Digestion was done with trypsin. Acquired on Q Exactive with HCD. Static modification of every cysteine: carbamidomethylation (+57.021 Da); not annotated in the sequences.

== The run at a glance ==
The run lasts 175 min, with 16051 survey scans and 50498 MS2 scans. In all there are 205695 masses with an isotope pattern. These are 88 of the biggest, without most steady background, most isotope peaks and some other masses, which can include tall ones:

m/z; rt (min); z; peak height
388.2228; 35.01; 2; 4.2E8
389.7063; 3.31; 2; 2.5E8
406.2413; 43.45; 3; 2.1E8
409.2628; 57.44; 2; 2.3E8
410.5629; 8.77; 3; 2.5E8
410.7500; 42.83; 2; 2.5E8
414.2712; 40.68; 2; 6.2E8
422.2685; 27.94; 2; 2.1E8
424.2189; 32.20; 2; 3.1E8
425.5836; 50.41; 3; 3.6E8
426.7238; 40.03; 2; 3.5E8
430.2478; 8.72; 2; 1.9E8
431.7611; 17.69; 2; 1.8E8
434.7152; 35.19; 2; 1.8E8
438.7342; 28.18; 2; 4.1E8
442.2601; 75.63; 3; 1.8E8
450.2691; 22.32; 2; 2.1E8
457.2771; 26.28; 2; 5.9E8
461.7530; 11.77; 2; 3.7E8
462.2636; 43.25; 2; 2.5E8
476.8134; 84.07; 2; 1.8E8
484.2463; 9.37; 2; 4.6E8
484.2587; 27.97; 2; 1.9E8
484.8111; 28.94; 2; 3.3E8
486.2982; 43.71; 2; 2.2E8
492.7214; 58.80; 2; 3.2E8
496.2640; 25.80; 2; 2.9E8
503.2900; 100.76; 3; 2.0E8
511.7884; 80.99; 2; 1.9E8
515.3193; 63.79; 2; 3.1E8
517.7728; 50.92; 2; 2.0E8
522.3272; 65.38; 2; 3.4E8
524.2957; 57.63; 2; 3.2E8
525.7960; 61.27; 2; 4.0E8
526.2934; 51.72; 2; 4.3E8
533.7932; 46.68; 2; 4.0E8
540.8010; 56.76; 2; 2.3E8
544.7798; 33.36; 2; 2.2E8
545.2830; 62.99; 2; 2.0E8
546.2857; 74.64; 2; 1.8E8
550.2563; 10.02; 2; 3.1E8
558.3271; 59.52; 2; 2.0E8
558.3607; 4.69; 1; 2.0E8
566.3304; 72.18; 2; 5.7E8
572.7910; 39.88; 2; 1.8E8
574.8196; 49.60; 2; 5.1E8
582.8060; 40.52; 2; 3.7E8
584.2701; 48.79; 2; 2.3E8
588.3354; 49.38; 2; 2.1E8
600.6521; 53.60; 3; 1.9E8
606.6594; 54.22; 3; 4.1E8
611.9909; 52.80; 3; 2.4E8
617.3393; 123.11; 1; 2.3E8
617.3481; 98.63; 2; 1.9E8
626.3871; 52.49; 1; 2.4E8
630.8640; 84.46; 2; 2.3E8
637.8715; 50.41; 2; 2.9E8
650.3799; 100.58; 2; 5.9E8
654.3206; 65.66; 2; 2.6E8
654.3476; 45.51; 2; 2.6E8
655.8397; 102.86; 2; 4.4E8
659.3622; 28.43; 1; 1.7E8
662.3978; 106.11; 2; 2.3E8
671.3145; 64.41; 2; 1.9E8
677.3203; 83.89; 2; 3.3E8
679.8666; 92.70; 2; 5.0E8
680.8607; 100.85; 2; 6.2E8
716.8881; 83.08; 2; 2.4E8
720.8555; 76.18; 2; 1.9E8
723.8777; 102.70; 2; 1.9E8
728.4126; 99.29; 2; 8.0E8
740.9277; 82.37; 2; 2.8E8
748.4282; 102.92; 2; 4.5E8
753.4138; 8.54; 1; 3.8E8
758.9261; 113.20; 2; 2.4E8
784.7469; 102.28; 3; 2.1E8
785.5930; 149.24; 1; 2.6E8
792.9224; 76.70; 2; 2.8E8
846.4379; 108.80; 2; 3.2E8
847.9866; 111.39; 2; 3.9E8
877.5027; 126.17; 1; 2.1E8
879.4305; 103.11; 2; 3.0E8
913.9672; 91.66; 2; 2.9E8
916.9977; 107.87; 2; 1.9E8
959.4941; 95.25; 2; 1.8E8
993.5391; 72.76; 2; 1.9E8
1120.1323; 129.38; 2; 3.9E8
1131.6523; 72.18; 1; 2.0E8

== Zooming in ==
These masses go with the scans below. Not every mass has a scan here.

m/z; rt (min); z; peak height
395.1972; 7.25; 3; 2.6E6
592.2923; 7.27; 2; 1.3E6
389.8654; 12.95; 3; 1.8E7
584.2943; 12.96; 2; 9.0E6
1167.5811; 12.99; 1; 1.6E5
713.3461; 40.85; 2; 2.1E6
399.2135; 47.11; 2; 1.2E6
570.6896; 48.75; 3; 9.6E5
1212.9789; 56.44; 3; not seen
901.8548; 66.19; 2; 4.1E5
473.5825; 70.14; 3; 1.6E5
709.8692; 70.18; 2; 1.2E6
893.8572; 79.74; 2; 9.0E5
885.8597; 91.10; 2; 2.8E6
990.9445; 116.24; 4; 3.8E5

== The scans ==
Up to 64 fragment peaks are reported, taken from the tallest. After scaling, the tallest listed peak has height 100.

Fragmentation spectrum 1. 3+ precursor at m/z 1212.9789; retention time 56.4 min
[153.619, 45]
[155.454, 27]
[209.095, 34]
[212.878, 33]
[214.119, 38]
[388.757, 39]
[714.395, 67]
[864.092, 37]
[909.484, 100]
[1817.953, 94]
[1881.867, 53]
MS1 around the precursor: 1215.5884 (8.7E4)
Top candidate: no peptide assigned

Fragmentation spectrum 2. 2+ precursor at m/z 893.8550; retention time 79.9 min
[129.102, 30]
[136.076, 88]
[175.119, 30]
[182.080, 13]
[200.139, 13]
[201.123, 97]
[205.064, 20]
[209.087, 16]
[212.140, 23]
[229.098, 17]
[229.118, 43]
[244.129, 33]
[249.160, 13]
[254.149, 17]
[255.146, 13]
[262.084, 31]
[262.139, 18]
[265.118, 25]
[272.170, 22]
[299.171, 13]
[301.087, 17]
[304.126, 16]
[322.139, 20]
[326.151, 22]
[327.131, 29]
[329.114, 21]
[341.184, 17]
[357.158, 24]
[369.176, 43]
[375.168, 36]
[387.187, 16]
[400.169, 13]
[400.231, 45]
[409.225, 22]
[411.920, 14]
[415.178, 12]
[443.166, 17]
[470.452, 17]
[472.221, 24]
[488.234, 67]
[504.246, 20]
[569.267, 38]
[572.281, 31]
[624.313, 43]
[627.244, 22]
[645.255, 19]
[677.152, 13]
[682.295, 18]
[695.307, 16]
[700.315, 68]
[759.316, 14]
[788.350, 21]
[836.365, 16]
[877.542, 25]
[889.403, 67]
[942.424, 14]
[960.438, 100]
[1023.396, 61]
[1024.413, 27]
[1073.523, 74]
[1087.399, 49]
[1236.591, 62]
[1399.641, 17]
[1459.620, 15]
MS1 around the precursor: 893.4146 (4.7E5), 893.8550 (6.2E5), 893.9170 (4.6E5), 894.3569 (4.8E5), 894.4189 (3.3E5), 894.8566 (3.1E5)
Top candidate: KDMPPMPGGGMGGMGGM[Oxidation]Y (prob. 85%)
What each peak is:
- imm Y, 136.08
- y1, 182.08
- b2, 244.13
- internal GGM[Oxidation], 262.08
- y2-CH4SO, 265.12
- y3-CH4SO, 322.14
- internal MPP, 326.15
- y2, 329.11
- b3-H2O, 357.16
- b3, 375.17
- y4, 443.17
- b4, 472.22
- b5, 569.27
- b6-H2O, 682.30
- b6, 700.32
- b8-H2O, 836.37
- y12-CH4SO, 1023.40
- y12, 1087.40

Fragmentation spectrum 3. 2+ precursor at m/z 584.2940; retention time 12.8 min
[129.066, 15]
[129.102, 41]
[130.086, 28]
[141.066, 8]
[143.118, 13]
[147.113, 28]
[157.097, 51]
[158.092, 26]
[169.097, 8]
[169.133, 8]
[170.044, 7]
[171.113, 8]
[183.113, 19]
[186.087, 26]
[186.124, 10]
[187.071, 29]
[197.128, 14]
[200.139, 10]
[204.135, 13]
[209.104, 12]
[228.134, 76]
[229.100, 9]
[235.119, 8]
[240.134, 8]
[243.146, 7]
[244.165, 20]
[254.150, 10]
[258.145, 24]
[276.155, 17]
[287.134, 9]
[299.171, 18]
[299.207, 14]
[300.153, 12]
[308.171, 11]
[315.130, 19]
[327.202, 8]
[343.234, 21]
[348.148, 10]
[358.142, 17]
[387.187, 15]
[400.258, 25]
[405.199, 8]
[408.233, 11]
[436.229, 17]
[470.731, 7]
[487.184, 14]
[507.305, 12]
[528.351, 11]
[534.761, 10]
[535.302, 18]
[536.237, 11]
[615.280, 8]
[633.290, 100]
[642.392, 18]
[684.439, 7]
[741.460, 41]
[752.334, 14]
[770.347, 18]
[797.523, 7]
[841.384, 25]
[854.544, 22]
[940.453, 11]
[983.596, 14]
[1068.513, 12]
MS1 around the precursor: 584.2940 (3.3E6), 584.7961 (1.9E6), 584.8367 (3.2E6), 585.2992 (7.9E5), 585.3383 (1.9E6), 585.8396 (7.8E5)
Top candidate: VGAVAHPMEEK (prob. 99%)
What each peak is:
- internal GA, 129.07
- a2, 129.10
- y1-NH3, 130.09
- internal AV-CO, 143.12
- y1, 147.11
- b2, 157.10
- internal AV, 171.11
- a3, 200.14
- internal AH, 209.10
- b3, 228.13
- internal PM, 229.10
- internal HP, 235.12
- y2-H2O, 258.15
- y2, 276.16
- internal GAVA, 299.17
- a4, 299.21
- internal VAH, 308.17
- b4, 327.20
- internal PME, 358.14
- y3-H2O, 387.19
- y3, 405.20
- y8++, 470.73
- internal PMEE, 487.18
- a6, 507.31
- y10++, 534.76
- b6, 535.30
- y4, 536.24
- y5-H2O, 615.28
- y5, 633.29
- y6-H2O, 752.33
- y6, 770.35
- y7, 841.38
- y8, 940.45
- y10, 1068.51

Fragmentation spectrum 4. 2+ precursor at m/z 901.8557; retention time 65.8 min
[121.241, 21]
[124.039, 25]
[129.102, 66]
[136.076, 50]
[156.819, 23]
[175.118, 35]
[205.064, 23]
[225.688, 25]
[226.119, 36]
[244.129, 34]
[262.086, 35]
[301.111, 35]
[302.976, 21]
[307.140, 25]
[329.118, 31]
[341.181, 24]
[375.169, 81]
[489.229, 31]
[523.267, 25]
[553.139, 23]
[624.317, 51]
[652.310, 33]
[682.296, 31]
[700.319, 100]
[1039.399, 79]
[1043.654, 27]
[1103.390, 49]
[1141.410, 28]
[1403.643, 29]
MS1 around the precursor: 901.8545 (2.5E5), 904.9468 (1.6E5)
Top candidate: KDMPPMPGGGM[Oxidation]GGMGGM[Oxidation]Y (prob. 30%) / KDMPPMPGGGMGGM[Oxidation]GGM[Oxidation]Y (prob. 25%)
What each peak is for the first candidate:
- imm Y, 136.08
- b2-H2O, 226.12
- b2, 244.13
- internal GGM[Oxidation], 262.09
- y2, 329.12
- b3, 375.17
- b6-H2O, 682.30
- b6, 700.32
- y12-CH4SO, 1039.40
- y12, 1103.39

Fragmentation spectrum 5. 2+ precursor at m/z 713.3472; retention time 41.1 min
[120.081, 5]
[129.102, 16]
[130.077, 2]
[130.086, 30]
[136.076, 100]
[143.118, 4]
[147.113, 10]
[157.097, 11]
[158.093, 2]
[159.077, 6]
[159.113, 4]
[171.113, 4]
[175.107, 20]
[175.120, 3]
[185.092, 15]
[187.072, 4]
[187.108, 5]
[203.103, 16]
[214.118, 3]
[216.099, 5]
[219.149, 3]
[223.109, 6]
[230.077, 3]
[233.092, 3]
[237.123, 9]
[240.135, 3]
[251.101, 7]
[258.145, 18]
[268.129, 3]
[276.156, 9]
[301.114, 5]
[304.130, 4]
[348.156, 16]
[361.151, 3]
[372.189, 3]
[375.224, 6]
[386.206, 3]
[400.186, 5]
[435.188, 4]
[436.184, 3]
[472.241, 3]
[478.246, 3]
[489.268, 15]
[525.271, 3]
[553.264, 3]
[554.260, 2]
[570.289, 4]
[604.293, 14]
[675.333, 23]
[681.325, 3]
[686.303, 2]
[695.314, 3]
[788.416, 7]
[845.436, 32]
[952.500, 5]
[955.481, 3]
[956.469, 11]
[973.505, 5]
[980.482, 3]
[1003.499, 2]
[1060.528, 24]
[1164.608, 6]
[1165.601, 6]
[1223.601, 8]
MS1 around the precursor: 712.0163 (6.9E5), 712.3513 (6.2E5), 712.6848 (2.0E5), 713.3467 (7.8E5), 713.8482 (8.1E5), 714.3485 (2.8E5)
Top candidate: TTYSQGLADNVEK (prob. 99%)
What each peak is:
- y1-H2O, 129.10
- y1-NH3, 130.09
- imm Y, 136.08
- internal GL-CO, 143.12
- y1, 147.11
- internal AD-CO, 159.08
- internal GL, 171.11
- a2, 175.11
- b2-H2O, 185.09
- internal AD, 187.07
- b2, 203.10
- internal NV, 214.12
- internal SQ, 216.10
- internal YS-CO, 223.11
- internal DN, 230.08
- internal YS-H2O, 233.09
- internal YS, 251.10
- y2-H2O, 258.15
- y2, 276.16
- internal ADN, 301.11
- b3-H2O, 348.16
- y3, 375.22
- internal SQGL, 386.21
- internal ADNV, 400.19
- b4-H2O, 435.19
- internal YSQG, 436.18
- y4-NH3, 472.24
- y9-H2O++, 478.25
- y4, 489.27
- y5, 604.29
- y6, 675.33
- y7, 788.42
- y8, 845.44
- y9-H2O, 955.48
- y9-NH3, 956.47
- y9, 973.51
- y10, 1060.53
- y11, 1223.60

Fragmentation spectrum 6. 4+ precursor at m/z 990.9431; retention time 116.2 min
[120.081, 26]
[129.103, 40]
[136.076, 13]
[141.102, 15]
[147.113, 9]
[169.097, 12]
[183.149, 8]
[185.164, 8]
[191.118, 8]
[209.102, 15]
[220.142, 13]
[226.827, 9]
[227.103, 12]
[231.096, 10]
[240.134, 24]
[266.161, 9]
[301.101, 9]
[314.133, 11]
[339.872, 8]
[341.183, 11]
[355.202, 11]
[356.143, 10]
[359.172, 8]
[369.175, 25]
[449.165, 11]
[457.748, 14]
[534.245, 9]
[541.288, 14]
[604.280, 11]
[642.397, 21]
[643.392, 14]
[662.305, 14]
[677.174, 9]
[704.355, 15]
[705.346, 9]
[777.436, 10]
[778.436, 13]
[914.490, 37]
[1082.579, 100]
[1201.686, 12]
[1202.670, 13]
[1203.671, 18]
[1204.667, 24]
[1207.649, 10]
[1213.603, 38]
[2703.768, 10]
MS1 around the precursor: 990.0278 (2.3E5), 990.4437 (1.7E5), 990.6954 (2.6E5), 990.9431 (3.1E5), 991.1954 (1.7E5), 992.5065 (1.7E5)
Top candidate: EKPEEQGAGDQGMMFGFACTETETLMPAPIYWAHK as its M+3 isotope (prob. 30%) / EKPEEQ[Deamidated]GAGDQGMMFGFACTETETLMPAPIYWAHK as its M+2 isotope (prob. 15%) / EKPEEQGAGDQ[Deamidated]GMMFGFACTETETLMPAPIYWAHK as its M+2 isotope (prob. 15%)
What each peak is for the first candidate:
- imm F, 120.08
- y1-H2O, 129.10
- imm Y, 136.08
- y1, 147.11
- b3-H2O++, 169.10
- internal AH, 209.10
- internal PE, 227.10
- internal TE, 231.10
- b2-H2O, 240.13
- y2-H2O, 266.16
- b3, 355.20
- internal PEE, 356.14
- y7++, 457.75
- y4, 541.29
- y5, 704.36
- y7, 914.49
- y9, 1082.58

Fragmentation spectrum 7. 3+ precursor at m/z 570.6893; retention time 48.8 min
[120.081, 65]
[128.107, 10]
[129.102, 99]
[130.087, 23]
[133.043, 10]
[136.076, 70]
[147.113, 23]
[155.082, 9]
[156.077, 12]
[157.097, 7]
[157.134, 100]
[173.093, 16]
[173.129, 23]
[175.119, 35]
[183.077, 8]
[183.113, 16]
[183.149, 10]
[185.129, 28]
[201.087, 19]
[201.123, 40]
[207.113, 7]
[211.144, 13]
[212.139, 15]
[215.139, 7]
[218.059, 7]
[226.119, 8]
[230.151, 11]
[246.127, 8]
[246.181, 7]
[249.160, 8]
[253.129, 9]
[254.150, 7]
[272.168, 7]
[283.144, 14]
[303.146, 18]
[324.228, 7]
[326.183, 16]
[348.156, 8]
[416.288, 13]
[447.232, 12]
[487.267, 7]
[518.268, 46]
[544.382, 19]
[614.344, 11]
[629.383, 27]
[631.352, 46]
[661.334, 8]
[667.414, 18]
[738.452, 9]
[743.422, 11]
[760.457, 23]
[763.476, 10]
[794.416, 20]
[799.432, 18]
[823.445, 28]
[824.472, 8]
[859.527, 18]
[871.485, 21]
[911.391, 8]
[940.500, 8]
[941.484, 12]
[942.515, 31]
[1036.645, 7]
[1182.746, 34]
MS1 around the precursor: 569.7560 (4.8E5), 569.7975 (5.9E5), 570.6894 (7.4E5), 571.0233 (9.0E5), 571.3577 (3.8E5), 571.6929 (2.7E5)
Top candidate: ALGGTKPLIVTDK[Methyl]GVVK (prob. 35%) / ALGGTKPLIVTD[Methyl]KGVVK (prob. 5%)
What each peak is for the first candidate:
- y1-H2O, 129.10
- y1-NH3, 130.09
- y1, 147.11
- a2, 157.13
- y3++, 173.13
- b2, 185.13
- y2, 246.18
- internal PLI, 324.23
- y5, 544.38
- b8, 738.45
- y7, 760.46
- y15++, 763.48
- y8, 859.53
- y11, 1182.75

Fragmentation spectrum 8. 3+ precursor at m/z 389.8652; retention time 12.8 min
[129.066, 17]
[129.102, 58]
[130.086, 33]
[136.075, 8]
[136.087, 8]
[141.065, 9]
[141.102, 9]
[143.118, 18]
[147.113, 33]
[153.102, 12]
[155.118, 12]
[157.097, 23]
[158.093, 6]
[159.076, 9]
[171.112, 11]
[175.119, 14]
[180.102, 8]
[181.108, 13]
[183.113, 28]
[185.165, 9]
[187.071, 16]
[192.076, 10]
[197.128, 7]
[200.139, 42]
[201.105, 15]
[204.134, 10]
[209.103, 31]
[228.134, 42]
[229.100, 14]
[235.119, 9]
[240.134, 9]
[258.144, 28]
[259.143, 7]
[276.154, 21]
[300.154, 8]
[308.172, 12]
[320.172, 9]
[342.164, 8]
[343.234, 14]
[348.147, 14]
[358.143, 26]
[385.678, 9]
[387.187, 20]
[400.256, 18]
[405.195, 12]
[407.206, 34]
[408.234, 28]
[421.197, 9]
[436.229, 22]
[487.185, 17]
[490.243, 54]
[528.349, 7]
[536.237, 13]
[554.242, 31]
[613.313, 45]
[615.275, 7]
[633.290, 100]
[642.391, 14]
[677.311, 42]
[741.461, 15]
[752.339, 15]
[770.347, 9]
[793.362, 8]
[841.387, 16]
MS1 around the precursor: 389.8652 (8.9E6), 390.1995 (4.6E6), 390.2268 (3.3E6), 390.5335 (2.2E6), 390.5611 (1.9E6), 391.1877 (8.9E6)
Same neutral mass as scan 3, at another charge and at about the same time. Recurring here: scan 3's b3, y1, y2, y3, y4, y5, y6 and y7.
Top candidate: VGAVAHPMEEK (prob. 99%)
What each peak is:
- internal GA, 129.07
- a2, 129.10
- y1-NH3, 130.09
- internal AV-CO, 143.12
- y1, 147.11
- b2, 157.10
- internal AV, 171.11
- internal AH-CO, 181.11
- a3, 200.14
- internal PM-CO, 201.11
- internal AH, 209.10
- b3, 228.13
- internal PM, 229.10
- internal HP, 235.12
- y2-H2O, 258.14
- y2, 276.15
- internal VAH, 308.17
- internal PME, 358.14
- y6++, 385.68
- y3-H2O, 387.19
- y3, 405.20
- y7++, 421.20
- internal PMEE, 487.19
- y4, 536.24
- y5-H2O, 615.28
- y5, 633.29
- y6-H2O, 752.34
- y6, 770.35
- y7, 841.39

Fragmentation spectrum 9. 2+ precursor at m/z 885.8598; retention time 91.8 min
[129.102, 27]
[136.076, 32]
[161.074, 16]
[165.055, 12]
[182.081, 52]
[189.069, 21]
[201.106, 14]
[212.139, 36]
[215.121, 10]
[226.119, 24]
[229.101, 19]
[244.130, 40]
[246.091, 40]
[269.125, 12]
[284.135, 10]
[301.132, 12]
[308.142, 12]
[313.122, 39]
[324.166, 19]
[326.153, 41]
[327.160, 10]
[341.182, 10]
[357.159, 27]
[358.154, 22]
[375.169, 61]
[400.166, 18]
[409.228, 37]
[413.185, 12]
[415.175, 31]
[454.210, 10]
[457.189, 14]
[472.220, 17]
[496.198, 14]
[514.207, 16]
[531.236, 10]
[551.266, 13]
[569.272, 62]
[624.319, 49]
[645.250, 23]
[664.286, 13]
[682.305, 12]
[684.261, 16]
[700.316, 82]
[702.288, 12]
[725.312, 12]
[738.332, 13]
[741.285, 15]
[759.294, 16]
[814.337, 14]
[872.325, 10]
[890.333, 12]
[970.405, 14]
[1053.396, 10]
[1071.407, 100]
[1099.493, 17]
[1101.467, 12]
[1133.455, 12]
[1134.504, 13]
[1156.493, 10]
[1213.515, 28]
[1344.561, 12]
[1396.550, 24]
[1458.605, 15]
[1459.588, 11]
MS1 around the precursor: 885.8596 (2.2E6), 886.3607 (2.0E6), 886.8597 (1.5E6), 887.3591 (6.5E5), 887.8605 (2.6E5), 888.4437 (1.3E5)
Against scan 2, this peptide measures about 15.99 Da lighter. Recurring here: that scan's b2, b3, b4, b5, b6 and y1. Moved by the same mass: that scan's y2 to 313.12, y12 to 1071.41.
Top candidate: KDMPPMPGGGMGGMGGMY (prob. 99%)
What each peak is:
- imm Y, 136.08
- internal GM-CO, 161.07
- y1, 182.08
- internal GM, 189.07
- internal MP-CO, 201.11
- b2-H2O, 226.12
- internal MP, 229.10
- b2, 244.13
- internal GGM, 246.09
- internal PGGG, 269.13
- y2, 313.12
- internal MPP, 326.15
- b3-H2O, 357.16
- b3, 375.17
- internal PGGGM, 400.17
- b4-H2O, 454.21
- internal PGGGMG, 457.19
- b4, 472.22
- b5-H2O, 551.27
- b5, 569.27
- b6-H2O, 682.31
- b6, 700.32
- y12, 1071.41
- b12, 1156.49
- b13, 1213.52
- b14, 1344.56
- y15, 1396.55
- b16, 1458.61

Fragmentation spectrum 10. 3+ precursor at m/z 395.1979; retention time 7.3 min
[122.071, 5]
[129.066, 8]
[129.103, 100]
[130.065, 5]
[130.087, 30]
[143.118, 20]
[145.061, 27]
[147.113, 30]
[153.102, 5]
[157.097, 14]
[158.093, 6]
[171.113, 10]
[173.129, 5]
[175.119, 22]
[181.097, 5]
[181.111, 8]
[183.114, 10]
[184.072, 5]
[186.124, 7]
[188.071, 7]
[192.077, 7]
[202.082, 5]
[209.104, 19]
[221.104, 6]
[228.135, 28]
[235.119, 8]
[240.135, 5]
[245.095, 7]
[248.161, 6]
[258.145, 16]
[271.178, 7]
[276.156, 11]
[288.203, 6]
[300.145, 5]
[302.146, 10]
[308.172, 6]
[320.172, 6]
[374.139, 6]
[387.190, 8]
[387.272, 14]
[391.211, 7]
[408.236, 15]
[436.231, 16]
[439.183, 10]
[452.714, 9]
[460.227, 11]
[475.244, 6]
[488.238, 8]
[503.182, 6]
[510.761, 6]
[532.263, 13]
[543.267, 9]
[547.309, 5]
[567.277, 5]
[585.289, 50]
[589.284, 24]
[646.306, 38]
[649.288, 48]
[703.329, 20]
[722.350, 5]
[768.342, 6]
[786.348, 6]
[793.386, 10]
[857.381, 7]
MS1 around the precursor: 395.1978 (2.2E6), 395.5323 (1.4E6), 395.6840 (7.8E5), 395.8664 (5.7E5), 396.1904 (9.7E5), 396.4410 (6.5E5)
Relative to scan 8, the neutral mass is about 16.00 Da heavier. The peaks in common include scan 8's b2, b3, y1 and y2. Moved by the same mass: scan 8's y5 to 649.29, y6 to 786.35, y7 to 857.38.
Top candidate: VGAVAHPM[Oxidation]EEK (prob. 99%)
What each peak is:
- a2, 129.10
- y1-NH3, 130.09
- y1, 147.11
- b2, 157.10
- b3, 228.14
- y2-H2O, 258.15
- y2, 276.16
- internal VAH, 308.17
- internal PM[Oxidation]E, 374.14
- y3-H2O, 387.19
- y4-CH4SO, 488.24
- internal PM[Oxidation]EE, 503.18
- y5-CH4SO, 585.29
- y5, 649.29
- y6-CH4SO, 722.35
- y6-H2O, 768.34
- y6, 786.35
- y7-CH4SO, 793.39
- y7, 857.38

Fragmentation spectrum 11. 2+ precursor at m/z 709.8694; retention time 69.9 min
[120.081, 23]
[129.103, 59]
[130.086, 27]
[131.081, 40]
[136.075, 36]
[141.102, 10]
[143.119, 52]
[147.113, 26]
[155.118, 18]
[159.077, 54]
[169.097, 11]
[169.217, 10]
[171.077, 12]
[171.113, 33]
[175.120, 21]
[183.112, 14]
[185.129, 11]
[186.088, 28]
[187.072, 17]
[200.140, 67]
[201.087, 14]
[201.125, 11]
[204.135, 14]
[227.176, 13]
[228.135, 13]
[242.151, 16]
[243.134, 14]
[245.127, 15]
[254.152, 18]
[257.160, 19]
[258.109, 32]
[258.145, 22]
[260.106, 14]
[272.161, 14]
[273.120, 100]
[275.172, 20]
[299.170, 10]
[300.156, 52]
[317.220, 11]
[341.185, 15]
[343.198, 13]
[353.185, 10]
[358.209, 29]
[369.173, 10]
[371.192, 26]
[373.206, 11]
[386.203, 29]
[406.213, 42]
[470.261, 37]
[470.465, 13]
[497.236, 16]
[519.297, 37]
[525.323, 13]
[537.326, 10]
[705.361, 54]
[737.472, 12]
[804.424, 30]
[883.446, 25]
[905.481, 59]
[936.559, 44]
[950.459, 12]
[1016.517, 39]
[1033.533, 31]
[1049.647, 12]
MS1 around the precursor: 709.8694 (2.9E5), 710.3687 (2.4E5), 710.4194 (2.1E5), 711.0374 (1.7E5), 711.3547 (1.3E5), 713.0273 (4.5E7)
Top candidate: SANIQTVGELMQK (prob. 99%)
What each peak is:
- y1-H2O, 129.10
- y1-NH3, 130.09
- a2, 131.08
- y1, 147.11
- b2, 159.08
- internal TV-H2O, 183.11
- internal AN, 186.09
- internal GE, 187.07
- internal NI-CO, 200.14
- internal TV, 201.13
- internal NI, 228.14
- internal IQ, 242.15
- internal EL, 243.13
- a3, 245.13
- y2-H2O, 257.16
- y2-NH3, 258.15
- internal MQ, 260.11
- b3, 273.12
- y2, 275.17
- internal ANI, 299.17
- internal IQT, 343.20
- y6++, 353.19
- a4, 358.21
- b4-NH3, 369.17
- b4, 386.20
- y3, 406.21
- b5-NH3, 497.24
- y4, 519.30
- y6, 705.36
- y7, 804.42
- y8, 905.48
- y9-NH3, 1016.52
- y9, 1033.53
Further peaks fit a co-eluting peptide: IGEAIGAAHAVIGLK [z=2] - b2 171.11, b3 300.16, y3 317.22, b4 371.19, y7 737.47, y10 936.56, y11 1049.65

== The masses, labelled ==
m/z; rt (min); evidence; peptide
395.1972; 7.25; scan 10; VGAVAHPM[Oxidation]EEK
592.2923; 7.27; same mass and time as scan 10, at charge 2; VGAVAHPM[Oxidation]EEK
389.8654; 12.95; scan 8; VGAVAHPMEEK
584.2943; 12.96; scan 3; VGAVAHPMEEK
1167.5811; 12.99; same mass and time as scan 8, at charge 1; VGAVAHPMEEK
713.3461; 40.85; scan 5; TTYSQGLADNVEK
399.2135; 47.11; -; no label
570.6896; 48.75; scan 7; ALGGTKPLIVTDK[Methyl]GVVK (only a guess)
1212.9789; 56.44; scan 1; no label
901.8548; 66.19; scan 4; KDMPPMPGGGM[Oxidation]GGMGGM[Oxidation]Y (only a guess)
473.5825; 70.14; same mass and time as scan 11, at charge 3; SANIQTVGELMQK
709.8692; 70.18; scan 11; SANIQTVGELMQK
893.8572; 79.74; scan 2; KDMPPMPGGGMGGMGGM[Oxidation]Y
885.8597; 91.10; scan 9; KDMPPMPGGGMGGMGGMY
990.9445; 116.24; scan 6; EKPEEQGAGDQGMMFGFACTETETLMPAPIYWAHK as its M+3 isotope (only a guess)